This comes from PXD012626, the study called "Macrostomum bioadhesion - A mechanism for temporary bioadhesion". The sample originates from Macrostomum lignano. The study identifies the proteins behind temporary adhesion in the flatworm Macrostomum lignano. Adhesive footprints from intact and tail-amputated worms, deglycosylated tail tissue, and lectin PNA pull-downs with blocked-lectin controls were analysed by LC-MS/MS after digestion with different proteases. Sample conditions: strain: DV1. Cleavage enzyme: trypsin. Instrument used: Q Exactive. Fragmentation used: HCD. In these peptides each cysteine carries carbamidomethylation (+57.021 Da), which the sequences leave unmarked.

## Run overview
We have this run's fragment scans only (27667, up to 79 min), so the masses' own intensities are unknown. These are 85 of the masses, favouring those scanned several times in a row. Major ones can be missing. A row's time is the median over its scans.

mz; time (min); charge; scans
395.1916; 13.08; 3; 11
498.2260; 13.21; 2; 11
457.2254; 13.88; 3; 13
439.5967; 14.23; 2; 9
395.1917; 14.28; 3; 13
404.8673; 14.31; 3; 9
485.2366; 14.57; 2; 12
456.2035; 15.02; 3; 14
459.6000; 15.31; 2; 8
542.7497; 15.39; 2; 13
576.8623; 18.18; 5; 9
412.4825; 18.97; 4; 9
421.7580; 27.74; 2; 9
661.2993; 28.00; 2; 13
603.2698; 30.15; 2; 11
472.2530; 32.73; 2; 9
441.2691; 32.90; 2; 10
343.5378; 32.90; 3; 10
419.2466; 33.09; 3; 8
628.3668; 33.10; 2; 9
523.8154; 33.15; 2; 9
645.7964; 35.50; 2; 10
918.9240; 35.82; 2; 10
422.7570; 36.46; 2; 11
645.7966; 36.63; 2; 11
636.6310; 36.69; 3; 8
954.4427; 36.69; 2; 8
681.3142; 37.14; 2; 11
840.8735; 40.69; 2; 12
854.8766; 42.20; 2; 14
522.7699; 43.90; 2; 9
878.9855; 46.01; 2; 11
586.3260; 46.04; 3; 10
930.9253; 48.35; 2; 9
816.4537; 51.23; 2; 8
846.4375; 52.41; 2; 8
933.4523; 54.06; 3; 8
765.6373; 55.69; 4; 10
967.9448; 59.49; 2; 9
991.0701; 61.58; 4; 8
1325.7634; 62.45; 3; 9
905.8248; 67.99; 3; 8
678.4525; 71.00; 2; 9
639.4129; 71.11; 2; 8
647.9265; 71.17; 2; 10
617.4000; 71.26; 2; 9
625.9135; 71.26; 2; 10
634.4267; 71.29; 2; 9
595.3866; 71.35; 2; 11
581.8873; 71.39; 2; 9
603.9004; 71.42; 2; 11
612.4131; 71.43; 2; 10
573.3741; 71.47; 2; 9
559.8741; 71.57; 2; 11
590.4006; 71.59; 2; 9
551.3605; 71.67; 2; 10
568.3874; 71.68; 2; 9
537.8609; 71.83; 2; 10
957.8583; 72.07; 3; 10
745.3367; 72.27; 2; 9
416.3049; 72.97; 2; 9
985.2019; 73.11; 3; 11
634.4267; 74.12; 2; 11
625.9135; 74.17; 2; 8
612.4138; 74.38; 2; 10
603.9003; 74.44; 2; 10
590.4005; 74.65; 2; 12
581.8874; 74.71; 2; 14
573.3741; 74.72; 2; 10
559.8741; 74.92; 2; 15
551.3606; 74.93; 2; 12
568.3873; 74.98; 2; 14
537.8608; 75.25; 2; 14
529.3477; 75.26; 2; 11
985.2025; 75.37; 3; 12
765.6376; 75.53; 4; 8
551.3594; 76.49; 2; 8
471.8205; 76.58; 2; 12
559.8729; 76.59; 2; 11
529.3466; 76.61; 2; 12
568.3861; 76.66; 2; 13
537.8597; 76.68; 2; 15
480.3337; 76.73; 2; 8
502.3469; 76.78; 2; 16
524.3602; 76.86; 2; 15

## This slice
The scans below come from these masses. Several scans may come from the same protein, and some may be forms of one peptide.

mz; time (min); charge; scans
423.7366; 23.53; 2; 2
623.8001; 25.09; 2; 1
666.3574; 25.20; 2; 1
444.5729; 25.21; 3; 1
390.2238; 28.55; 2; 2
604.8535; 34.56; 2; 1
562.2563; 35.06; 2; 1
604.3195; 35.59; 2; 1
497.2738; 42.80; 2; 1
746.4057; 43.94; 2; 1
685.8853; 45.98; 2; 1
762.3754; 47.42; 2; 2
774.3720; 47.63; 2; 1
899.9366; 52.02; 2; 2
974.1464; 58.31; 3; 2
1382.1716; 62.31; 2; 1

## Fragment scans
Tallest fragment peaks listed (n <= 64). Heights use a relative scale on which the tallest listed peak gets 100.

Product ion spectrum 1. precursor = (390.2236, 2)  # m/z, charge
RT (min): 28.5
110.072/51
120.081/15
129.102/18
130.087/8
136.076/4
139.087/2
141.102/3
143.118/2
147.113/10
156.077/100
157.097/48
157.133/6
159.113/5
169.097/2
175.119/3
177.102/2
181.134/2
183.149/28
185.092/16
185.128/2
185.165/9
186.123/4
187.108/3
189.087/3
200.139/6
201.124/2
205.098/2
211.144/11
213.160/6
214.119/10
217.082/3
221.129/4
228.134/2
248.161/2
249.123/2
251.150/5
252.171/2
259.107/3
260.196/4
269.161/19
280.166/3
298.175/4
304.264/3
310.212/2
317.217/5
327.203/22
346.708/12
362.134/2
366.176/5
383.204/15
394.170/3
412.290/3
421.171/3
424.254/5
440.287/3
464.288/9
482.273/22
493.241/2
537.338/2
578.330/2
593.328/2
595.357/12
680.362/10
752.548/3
Proposed peptide: SPLVNLH
Reliability: 99%
Annotation:
- 156.077: y1
- 110.072: imm H
- 157.097: a2
- 183.149: internal PL-CO
- 327.203: internal LVN
- 482.273: y4
- 269.161: y2
- 185.092: b2
- 383.204: y3
- 346.708: y6^2
- 595.357: y5
- 211.144: internal PL
- 214.119: internal VN
- 185.165: internal LV-CO
- 213.160: internal LV
- 200.139: internal NL-CO
- 251.150: y2-H2O
- 424.254: internal PLVN
- 366.176: y3-NH3
- 298.175: b3
- 186.123: internal VN-CO
- 280.166: b3-H2O
- 440.287: internal LVNL
- 310.212: internal PLV
- 578.330: y5-NH3
- 537.338: internal PLVNL
- 228.134: internal NL

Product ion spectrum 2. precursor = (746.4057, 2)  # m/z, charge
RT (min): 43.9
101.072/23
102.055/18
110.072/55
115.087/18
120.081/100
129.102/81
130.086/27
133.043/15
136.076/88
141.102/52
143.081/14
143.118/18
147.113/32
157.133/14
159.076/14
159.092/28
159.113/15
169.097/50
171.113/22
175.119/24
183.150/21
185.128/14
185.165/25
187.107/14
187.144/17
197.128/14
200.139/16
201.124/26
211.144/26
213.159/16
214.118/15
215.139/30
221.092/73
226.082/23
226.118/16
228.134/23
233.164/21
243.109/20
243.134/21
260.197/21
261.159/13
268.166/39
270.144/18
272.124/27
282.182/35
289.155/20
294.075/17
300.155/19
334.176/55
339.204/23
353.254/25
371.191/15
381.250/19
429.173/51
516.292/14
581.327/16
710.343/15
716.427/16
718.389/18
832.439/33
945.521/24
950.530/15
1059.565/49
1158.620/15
Proposed peptide: YGLVNLNCGQLIK
Reliability: 99%
Annotation:
- 136.076: imm Y
- 129.102: y1-H2O
- 221.092: b2
- 334.176: b3
- 1059.565: y9
- 832.439: y7
- 147.113: y1
- 130.086: y1-NH3
- 945.521: y8
- 101.072: imm Q
- 260.197: y2
- 718.389: y6
- 133.043: imm C(cam)
- 1158.620: y10

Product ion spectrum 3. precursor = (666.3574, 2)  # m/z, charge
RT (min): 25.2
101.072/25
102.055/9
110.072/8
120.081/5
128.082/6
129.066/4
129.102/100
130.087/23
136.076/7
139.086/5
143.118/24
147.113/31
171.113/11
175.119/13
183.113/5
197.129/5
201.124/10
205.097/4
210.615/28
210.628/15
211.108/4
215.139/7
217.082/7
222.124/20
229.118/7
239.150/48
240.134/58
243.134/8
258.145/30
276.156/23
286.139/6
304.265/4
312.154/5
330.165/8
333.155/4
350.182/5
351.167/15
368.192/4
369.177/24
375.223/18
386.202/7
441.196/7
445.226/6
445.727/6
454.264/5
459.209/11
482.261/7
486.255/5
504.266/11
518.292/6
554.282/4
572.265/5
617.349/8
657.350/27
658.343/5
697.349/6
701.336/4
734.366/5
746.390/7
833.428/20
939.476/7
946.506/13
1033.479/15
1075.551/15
Proposed peptide: QKELSEIEVEK
Reliability: 99%
Annotation:
- 129.102: y1-H2O
- 240.134: b2-NH3
- 239.150: b2-H2O
- 147.113: y1
- 258.145: y2-H2O
- 657.350: prec-H2O^2
- 101.072: a1
- 369.177: b3-NH3
- 276.156: y2
- 130.087: y1-NH3
- 833.428: y7
- 375.223: y3
- 1075.551: y9
- 946.506: y8
- 459.209: internal ELSE
- 504.266: y4
- 201.124: internal LS
- 102.055: imm E
- 243.134: internal EL
- 617.349: y5
- 330.165: internal ELS
- 939.476: b8-H2O
- 746.390: y6
- 386.202: b3
- 229.118: internal EV
- 482.261: b4-NH3
- 215.139: internal EL-CO
- 217.082: internal SE
- 697.349: b6-H2O
- 183.113: internal LS-H2O
- 312.154: internal ELS-H2O
- 486.255: y4-H2O
- 211.108: internal EV-H2O
- 368.192: b3-H2O

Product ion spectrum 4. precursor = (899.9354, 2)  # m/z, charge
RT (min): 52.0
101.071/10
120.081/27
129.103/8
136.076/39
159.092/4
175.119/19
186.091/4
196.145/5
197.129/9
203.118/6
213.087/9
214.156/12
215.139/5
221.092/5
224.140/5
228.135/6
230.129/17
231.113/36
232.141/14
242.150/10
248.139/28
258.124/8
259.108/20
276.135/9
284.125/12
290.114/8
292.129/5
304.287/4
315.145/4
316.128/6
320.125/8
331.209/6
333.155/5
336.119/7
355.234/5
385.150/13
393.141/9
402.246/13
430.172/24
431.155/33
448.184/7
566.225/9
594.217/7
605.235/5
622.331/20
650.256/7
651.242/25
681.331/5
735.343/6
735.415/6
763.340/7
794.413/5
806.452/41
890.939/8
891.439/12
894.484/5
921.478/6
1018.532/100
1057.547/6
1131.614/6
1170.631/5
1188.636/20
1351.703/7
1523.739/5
Proposed peptide: QFGDYGLPDALGYAVGR
Reliability: 90%
Annotation:
- 1018.532: y10
- 806.452: y8
- 136.076: imm Y
- 431.155: b4-NH3
- 248.139: a2
- 120.081: imm F
- 651.242: b6-NH3
- 430.172: b4-H2O
- 259.108: b2-NH3
- 622.331: y6
- 1188.636: y12
- 175.119: y1
- 232.141: y2
- 402.246: y4
- 891.439: prec-H2O^2 13C
- 284.125: internal PDA
- 101.071: a1
- 242.150: internal ALG
- 393.141: internal GDYG
- 276.135: b2
- 213.087: internal PD
- 258.124: b2-H2O
- 320.125: internal FGD
- 890.939: prec-H2O^2
- 448.184: b4
- 594.217: b5-NH3
- 650.256: b6-H2O
- 763.340: b7-H2O
- 1351.703: y13
- 336.119: internal GDY
- 331.209: y3
- 316.128: b3-NH3
- 735.415: y7
- 228.135: internal AVG
- 921.478: y9
- 1131.614: y11
- 1523.739: y15
- 292.129: internal GYA
- 221.092: internal YG
- 333.155: b3
- 1170.631: y12-H2O
- 315.145: b3-H2O

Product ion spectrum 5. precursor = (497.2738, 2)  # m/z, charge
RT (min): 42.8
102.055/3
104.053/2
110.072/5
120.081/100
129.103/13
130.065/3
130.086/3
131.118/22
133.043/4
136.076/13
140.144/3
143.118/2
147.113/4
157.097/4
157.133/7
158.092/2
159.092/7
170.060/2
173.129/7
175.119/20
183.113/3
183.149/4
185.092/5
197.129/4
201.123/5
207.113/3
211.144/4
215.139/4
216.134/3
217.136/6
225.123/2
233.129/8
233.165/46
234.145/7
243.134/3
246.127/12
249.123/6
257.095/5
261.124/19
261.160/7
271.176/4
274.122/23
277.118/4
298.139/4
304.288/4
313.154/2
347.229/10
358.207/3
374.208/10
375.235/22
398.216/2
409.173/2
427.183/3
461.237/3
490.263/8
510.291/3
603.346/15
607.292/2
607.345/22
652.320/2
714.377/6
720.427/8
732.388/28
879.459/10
Proposed peptide: LCIPYLSK
Reliability: 95%
Annotation:
- 274.122: b2
- 607.345: y5
- 129.103: y1-H2O
- 136.076: imm Y
- 246.127: a2
- 347.229: y3
- 720.427: y6
- 234.145: y2
- 147.113: y1
- 133.043: imm C(cam)
- 510.291: y4
- 130.086: y1-NH3
- 216.134: y2-H2O

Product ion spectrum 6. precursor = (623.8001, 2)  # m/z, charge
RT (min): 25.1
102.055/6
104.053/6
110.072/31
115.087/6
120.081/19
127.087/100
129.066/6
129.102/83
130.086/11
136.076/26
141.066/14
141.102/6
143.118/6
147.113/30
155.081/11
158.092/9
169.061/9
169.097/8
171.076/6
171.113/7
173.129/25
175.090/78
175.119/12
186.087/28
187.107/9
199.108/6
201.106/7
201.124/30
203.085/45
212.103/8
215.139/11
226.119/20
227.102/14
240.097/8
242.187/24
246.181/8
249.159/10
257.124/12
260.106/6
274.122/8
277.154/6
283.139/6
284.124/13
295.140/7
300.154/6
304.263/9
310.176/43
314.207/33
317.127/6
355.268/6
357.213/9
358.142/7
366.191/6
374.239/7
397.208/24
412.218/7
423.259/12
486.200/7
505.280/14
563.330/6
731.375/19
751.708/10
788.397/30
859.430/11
Proposed peptide: AMANAGPEMQVK
Reliability: 99%
Annotation:
- 129.102: y1-H2O
- 175.090: a2
- 203.085: b2
- 788.397: y7
- 147.113: y1
- 226.119: internal AGP
- 731.375: y6
- 505.280: y4
- 284.124: internal GPE
- 257.124: internal ANA
- 130.086: y1-NH3
- 859.430: y8
- 357.213: y3-NH3
- 274.122: b3
- 246.181: y2
- 358.142: internal PEM
- 486.200: internal PEMQ
- 374.239: y3
- 104.053: imm M
- 317.127: internal MAN
- 102.055: imm E
- 366.191: y6^2

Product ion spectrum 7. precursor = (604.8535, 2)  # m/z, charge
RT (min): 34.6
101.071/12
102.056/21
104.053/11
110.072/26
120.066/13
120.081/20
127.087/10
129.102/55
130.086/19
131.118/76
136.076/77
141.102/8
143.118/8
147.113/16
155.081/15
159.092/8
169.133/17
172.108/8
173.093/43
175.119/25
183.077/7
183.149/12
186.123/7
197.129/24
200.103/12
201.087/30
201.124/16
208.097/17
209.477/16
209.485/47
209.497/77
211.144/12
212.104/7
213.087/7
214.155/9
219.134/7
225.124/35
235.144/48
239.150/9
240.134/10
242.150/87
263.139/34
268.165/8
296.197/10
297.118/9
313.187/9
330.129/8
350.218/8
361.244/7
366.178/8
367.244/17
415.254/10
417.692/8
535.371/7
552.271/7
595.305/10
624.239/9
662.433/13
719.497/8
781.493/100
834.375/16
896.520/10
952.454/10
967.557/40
Proposed peptide: LQADPLRPVVT
Reliability: 99%
Annotation:
- 781.493: y7
- 242.150: b2
- 967.557: y9
- 225.124: b2-NH3
- 102.056: y1-H2O
- 367.244: internal PLR
- 201.124: y2-H2O
- 120.066: y1
- 662.433: internal PLRPVV
- 101.071: imm Q
- 415.254: y4
- 896.520: y8
- 296.197: internal PVV
- 313.187: b3
- 214.155: a2
- 219.134: y2

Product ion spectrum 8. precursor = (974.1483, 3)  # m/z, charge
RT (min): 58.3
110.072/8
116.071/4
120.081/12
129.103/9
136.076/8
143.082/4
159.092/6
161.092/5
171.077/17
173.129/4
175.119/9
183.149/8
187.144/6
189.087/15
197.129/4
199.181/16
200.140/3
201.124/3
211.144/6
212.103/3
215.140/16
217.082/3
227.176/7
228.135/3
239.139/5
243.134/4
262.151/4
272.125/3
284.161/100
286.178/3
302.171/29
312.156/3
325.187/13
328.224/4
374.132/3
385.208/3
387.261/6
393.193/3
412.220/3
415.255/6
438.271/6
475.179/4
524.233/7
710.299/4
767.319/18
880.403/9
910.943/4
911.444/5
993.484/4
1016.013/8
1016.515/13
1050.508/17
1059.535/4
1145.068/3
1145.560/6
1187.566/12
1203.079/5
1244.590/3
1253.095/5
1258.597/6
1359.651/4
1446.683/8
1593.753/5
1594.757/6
Proposed peptide: STLITDGNSPINLFSTAHGLIGGEMMSR via the M+1 peak
Reliability: 95%
Alternatives: STLITDGN[+0.9840]SPINLFSTAHGLIGGEMMSR (5%)
The extra dalton could be deamidation or an isotope peak.
Annotation for the leading candidate:
- 284.161: b3-H2O
- 302.171: b3
- 767.319: y7
- 1050.508: y10
- 171.077: b2-H2O
- 215.140: internal TL
- 199.181: internal LI-CO
- 189.087: b2
- 1016.515: y19^2 13C
- 325.187: internal PIN
- 120.081: imm F
- 1187.566: y11
- 880.403: y8
- 175.119: y1
- 183.149: internal PI-CO
- 1016.013: y19^2
- 1446.683: y14
- 110.072: imm H
- 227.176: internal LI
- 524.233: y4
- 211.144: internal PI
- 415.255: b4
- 1258.597: y12
- 187.144: internal TL-CO
- 387.261: a4
- 1594.757: y15 13C
- 438.271: internal PINL
- 161.092: a2
- 911.444: y17^2 13C
- 1253.095: y24^2
- 1593.753: y15
- 710.299: y6
- 197.129: internal TL-H2O
- 993.484: y9
- 1359.651: y13
- 910.943: y17^2
- 1059.535: y20^2
- 262.151: y2
- 328.224: internal TLI
- 393.193: y3
- 228.135: internal IN
- 200.140: internal IN-CO
- 1145.068: y22^2
- 217.082: internal TD
- 412.220: internal NSPI
- 374.132: internal DGNS
- 1244.590: y24-NH3^2

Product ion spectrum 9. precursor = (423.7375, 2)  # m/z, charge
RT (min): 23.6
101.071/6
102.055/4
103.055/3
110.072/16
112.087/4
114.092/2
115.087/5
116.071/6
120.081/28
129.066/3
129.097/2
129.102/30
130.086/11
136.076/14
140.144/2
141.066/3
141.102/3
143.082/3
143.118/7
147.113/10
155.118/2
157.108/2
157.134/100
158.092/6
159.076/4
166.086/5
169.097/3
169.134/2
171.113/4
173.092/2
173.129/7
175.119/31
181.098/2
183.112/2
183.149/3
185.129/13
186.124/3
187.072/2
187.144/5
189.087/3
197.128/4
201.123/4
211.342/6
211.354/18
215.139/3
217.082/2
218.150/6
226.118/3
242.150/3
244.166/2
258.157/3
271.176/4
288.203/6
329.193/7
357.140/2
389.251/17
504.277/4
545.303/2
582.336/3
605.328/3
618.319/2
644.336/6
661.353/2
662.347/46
Proposed peptide: AIGTDTLR
Reliability: 99%
Annotation:
- 157.134: a2
- 662.347: y6
- 175.119: y1
- 389.251: y3
- 185.129: b2
- 143.118: internal IG-CO
- 158.092: y1-NH3
- 288.203: y2
- 644.336: y6-H2O
- 187.144: internal TL-CO
- 504.277: y4
- 271.176: y2-NH3
- 112.087: imm R-NH3
- 197.128: internal TL-H2O
- 171.113: internal IG
- 159.076: internal GT
- 189.087: internal TD-CO
- 605.328: y5
- 215.139: internal TL
- 242.150: b3
- 141.066: internal GT-H2O
- 157.108: y1-H2O
- 217.082: internal TD

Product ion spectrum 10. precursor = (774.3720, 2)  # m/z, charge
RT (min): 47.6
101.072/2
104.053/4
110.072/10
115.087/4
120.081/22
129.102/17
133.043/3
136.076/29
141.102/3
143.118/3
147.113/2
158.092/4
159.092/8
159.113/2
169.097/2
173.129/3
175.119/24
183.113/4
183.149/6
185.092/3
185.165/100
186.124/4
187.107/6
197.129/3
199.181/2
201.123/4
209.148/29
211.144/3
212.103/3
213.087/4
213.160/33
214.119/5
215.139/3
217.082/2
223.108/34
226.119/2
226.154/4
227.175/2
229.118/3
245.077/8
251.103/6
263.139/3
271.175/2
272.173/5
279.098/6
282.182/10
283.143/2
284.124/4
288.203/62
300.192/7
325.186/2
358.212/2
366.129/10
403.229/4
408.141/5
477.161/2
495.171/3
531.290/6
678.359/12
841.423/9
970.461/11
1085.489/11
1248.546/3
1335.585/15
Proposed peptide: LVSYDEYFQDLR
Reliability: 99%
Annotation:
- 185.165: a2
- 288.203: y2
- 223.108: internal SY-CO
- 213.160: b2
- 136.076: imm Y
- 175.119: y1
- 120.081: imm F
- 1335.585: y10
- 678.359: y5
- 970.461: y7
- 1085.489: y8
- 282.182: b3-H2O
- 366.129: internal SYD
- 841.423: y6
- 245.077: internal DE
- 300.192: b3
- 251.103: internal SY
- 187.107: internal VS
- 279.098: internal YD
- 531.290: y4
- 408.141: internal YDE
- 403.229: y3
- 158.092: y1-NH3
- 201.123: internal DL-CO
- 495.171: internal SYDE
- 1248.546: y9
- 229.118: internal DL
- 169.097: internal VS-H2O
- 159.113: internal VS-CO
- 217.082: internal DE-CO
- 101.072: imm Q
- 271.175: y2-NH3

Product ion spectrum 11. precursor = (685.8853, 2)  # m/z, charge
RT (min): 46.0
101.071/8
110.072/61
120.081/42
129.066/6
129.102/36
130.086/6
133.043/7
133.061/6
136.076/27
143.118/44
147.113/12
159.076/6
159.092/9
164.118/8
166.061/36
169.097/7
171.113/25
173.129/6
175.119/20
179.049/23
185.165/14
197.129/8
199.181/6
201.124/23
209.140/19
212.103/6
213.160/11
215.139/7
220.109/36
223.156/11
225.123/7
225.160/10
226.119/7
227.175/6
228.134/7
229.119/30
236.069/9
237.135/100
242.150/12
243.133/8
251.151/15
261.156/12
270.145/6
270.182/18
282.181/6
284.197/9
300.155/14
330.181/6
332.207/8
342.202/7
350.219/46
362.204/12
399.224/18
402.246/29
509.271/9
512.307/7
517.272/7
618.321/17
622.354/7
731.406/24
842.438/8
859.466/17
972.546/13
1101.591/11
Proposed peptide: GLVELQLTDLNR
Reliability: 99%
Annotation:
- 143.118: a2
- 402.246: y3
- 171.113: b2
- 731.406: y6
- 175.119: y1
- 399.224: b4
- 270.182: b3
- 859.466: y7
- 618.321: y5
- 972.546: y8
- 1101.591: y9
- 101.071: imm Q
- 842.438: y7-NH3
- 517.272: y4
- 512.307: b5
- 622.354: b6-H2O
- 342.202: internal LVE

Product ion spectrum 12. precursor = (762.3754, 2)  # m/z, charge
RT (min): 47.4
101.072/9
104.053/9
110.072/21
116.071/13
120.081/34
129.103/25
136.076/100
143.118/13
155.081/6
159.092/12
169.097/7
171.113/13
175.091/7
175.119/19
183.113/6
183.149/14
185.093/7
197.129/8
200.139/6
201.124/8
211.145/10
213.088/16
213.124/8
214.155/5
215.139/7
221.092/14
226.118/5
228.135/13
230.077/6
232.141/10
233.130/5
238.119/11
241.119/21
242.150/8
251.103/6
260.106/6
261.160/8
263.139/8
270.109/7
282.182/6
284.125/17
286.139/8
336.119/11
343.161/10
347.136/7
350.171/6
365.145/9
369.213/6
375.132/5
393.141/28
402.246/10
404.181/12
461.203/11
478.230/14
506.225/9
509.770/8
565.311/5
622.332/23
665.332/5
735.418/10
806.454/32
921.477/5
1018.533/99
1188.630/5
Against scan 4, this peptide measures about 275.12 Da lighter. Recurring here: scan 4's y2, y4, y6, y7, y8, y9, y10 and y12.
Proposed peptide: GDYGLPDALGYAVGR
Reliability: 98%
Annotation:
- 136.076: imm Y
- 1018.533: y10
- 806.454: y8
- 393.141: b4
- 622.332: y6
- 175.119: y1
- 284.125: internal PDA
- 213.088: internal PD
- 478.230: a5
- 221.092: internal YG
- 183.149: internal LP-CO
- 228.135: internal AVG
- 143.118: internal GL-CO
- 171.113: internal GL
- 336.119: b3
- 735.418: y7
- 232.141: y2
- 211.145: internal LP
- 402.246: y4
- 365.145: a4
- 506.225: b5
- 242.150: internal ALG
- 509.770: y10^2
- 185.093: internal PD-CO
- 921.477: y9
- 565.311: y5
- 375.132: b4-H2O
- 1188.630: y12

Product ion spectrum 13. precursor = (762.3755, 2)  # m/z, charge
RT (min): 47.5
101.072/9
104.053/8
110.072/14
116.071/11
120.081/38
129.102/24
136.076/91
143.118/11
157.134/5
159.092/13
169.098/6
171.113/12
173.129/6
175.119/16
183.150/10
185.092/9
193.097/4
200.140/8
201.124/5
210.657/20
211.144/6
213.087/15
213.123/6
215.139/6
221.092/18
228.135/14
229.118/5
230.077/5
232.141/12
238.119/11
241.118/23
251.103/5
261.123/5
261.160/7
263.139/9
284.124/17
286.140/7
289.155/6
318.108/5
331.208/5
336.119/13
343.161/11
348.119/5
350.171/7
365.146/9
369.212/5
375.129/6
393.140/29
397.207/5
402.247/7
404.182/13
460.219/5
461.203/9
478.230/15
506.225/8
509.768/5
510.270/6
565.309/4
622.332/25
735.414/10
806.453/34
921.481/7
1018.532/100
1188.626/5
Same precursor as scan 12 and at about the same time. Shared peaks include that scan's y5, y6, y7, y8, y9, y10, y10^2 and y12.
Proposed peptide: GDYGLPDALGYAVGR
Reliability: 99%
Annotation:
- 1018.532: y10
- 136.076: imm Y
- 806.453: y8
- 393.140: b4
- 622.332: y6
- 221.092: internal YG
- 284.124: internal PDA
- 175.119: y1
- 213.087: internal PD
- 478.230: a5
- 228.135: internal AVG
- 336.119: b3
- 171.113: internal GL
- 232.141: y2
- 143.118: internal GL-CO
- 183.150: internal LP-CO
- 735.414: y7
- 365.146: a4
- 185.092: internal PD-CO
- 506.225: b5
- 921.481: y9
- 402.247: y4
- 375.129: b4-H2O
- 211.144: internal LP
- 510.270: y10^2 13C
- 318.108: b3-H2O
- 509.768: y10^2
- 1188.626: y12
- 331.208: y3
- 397.207: internal LPDA
- 193.097: internal YG-CO
- 565.309: y5

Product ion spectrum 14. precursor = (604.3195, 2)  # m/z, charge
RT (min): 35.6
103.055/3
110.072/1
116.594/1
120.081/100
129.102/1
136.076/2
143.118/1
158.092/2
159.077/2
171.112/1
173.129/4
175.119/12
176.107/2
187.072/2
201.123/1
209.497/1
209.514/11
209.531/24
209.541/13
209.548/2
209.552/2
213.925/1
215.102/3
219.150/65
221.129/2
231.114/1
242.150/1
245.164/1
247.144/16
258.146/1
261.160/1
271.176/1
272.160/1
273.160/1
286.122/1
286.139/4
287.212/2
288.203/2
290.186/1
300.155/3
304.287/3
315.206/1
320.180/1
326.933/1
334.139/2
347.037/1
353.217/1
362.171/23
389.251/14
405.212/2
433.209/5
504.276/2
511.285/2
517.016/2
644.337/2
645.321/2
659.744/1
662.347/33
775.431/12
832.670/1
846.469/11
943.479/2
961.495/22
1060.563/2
Against scan 9, this peptide measures about 361.16 Da heavier. Recurring here: that scan's y1, y2, y3, y4 and y6.
Proposed peptide: FVDAIGTDTLR
Reliability: 99%
Annotation:
- 120.081: imm F
- 219.150: a2
- 662.347: y6
- 362.171: b3
- 961.495: y9
- 247.144: b2
- 389.251: y3
- 175.119: y1
- 775.431: y7
- 846.469: y8
- 433.209: b4
- 286.139: internal VDA
- 300.155: internal DAI
- 215.102: internal VD
- 645.321: y6-NH3
- 159.077: internal GT
- 943.479: y9-H2O
- 1060.563: y10
- 158.092: y1-NH3
- 644.337: y6-H2O
- 187.072: internal DA
- 504.276: y4
- 288.203: y2
- 405.212: a4
- 143.118: internal IG-CO
- 271.176: y2-NH3
- 242.150: internal AIG
- 272.160: internal IGT
- 171.112: internal IG

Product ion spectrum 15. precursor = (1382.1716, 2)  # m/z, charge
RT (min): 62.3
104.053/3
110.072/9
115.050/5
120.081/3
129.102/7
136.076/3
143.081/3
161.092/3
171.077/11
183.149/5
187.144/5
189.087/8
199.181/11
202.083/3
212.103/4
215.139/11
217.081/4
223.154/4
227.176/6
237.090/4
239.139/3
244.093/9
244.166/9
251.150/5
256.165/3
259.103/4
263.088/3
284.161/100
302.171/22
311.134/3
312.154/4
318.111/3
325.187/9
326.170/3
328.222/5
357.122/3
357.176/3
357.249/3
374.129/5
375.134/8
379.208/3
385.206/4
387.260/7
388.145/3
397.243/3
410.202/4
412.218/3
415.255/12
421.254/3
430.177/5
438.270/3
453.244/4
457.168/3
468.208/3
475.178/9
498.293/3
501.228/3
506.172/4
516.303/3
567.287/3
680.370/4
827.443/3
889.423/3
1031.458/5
Proposed peptide: STLITDGNSPINLFSTAHGLIGGEMMS
Reliability: 85%
Annotation:
- 284.161: b3-H2O
- 302.171: b3
- 415.255: b4
- 199.181: internal LI-CO
- 215.139: internal TL
- 171.077: b2-H2O
- 325.187: internal PIN
- 244.093: internal GGE
- 110.072: imm H
- 375.134: internal GGEM
- 189.087: b2
- 387.260: a4
- 227.176: internal LI
- 187.144: internal TL-CO
- 328.222: internal TLI
- 1031.458: y10
- 115.050: internal GG
- 374.129: internal DGNS
- 259.103: internal GNS
- 237.090: y2
- 217.081: internal TD
- 161.092: a2
- 438.270: internal PINL
- 388.145: internal TDGN
- 104.053: imm M
- 318.111: internal GEM
- 397.243: b4-H2O
- 421.254: internal HGLI
- 889.423: b9
- 120.081: imm F
- 498.293: b5-H2O
- 516.303: b5
- 202.083: internal NS
- 412.218: internal NSPI
- 357.176: internal IGGE
- 379.208: internal AHGL
- 263.088: internal MM

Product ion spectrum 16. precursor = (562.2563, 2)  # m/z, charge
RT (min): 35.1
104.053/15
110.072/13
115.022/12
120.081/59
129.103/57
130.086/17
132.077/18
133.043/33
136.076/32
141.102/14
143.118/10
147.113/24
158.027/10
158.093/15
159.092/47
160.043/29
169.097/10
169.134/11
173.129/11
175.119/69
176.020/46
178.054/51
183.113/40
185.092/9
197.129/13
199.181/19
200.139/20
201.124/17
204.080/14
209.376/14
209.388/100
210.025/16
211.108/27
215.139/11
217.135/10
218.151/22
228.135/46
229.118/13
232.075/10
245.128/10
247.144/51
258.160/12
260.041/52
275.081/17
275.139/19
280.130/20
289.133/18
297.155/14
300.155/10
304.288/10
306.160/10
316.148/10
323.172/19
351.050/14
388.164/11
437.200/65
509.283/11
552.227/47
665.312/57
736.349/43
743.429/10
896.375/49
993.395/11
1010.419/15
Proposed peptide: LNCALDMMR
Reliability: 99%
Annotation:
- 175.119: y1
- 437.200: y3
- 665.312: y5
- 896.375: y7
- 552.227: y4
- 228.135: b2
- 736.349: y6
- 133.043: imm C(cam)
- 211.108: b2-NH3
- 200.139: a2
- 289.133: y2-NH3
- 158.093: y1-NH3
- 1010.419: y8
- 104.053: imm M
- 993.395: y8-NH3
- 388.164: b3
- 306.160: y2
- 300.155: internal ALD

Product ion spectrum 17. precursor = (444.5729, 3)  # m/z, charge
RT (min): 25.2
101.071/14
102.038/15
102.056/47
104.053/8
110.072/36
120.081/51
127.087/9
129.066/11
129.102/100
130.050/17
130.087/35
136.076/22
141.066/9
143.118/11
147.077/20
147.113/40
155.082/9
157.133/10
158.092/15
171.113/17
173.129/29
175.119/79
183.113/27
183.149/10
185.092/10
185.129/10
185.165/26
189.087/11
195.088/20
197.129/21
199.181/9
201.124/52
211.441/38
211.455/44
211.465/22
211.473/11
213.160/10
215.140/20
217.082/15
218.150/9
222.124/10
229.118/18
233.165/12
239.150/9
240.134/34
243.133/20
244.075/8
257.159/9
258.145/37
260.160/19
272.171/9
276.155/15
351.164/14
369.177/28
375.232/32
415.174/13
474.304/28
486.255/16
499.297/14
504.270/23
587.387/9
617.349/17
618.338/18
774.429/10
Same neutral mass as scan 3, in a different charge state and at about the same time. Shared peaks include scan 3's y1, y2, y4 and y5.
Proposed peptide: QKELSEIEVEK
Reliability: 99%
Annotation:
- 129.102: y1-H2O
- 120.081: b2-H2O^2
- 102.056: imm E
- 147.113: y1
- 258.145: y2-H2O
- 130.087: y1-NH3
- 240.134: b2-NH3
- 369.177: b3-NH3
- 504.270: y4
- 617.349: y5
- 486.255: y4-H2O
- 276.155: y2
- 101.071: a1
- 499.297: b4
- 185.092: b3-NH3^2
- 239.150: b2-H2O
- 257.159: b2

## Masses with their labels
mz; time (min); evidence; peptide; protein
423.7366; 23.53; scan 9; AIGTDTLR; Major vault protein (A0A1I8JD39)
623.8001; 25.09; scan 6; AMANAGPEMQVK; Major vault protein (A0A1I8JD39)
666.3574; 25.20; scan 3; QKELSEIEVEK; Major vault protein (A0A1I8JD39)
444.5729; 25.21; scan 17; QKELSEIEVEK; Major vault protein (A0A1I8JD39)
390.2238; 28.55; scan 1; SPLVNLH; Uncharacterized protein (A0A267G731)
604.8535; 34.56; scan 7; LQADPLRPVVT; LSM8
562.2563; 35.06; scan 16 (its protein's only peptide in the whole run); LNCALDMMR; F-actin-capping protein subunit beta (A0A267GDI0) (rests on one peptide)
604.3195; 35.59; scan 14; FVDAIGTDTLR; Major vault protein (A0A1I8JD39)
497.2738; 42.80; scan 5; LCIPYLSK; Hydroxysteroid dehydrogenase-like protein 2 (A0A267FN99)
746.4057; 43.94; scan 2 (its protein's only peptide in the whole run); YGLVNLNCGQLIK; RIIa domain-containing protein (A0A1I8HGE6) (rests on one peptide)
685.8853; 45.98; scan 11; GLVELQLTDLNR; Hydroxysteroid dehydrogenase-like protein 2 (A0A267FN99)
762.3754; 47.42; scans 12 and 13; GDYGLPDALGYAVGR; Uncharacterized protein (A0A267G731)
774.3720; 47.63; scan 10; LVSYDEYFQDLR; Uncharacterized protein (A0A267G731)
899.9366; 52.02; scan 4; QFGDYGLPDALGYAVGR; Uncharacterized protein (A0A267G731)
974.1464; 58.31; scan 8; STLITDGNSPINLFSTAHGLIGGEMMSR via the M+1 peak; Major vault protein (A0A1I8JD39)
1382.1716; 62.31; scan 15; STLITDGNSPINLFSTAHGLIGGEMMS; Major vault protein (A0A1I8JD39)

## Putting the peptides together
- Scans 1, 4, 10, 12 and 13: 4 peptides of Uncharacterized protein (BOX15_Mlig014936g1, A0A267G731). These scans cover residues 87-103, 176-187 and 254-260 of its 260 residues.
- Scans 3, 6, 8, 9, 14, 15 and 17: 6 peptides of Major vault protein (A0A1I8JD39). These scans cover residues 777-787, 791-813 and 822-849 of its 861 residues.
- Scans 5 and 11: 2 peptides of Hydroxysteroid dehydrogenase-like protein 2 (BOX15_Mlig014232g1, A0A267FN99). These scans cover residues 125-132 and 319-330 of its 414 residues.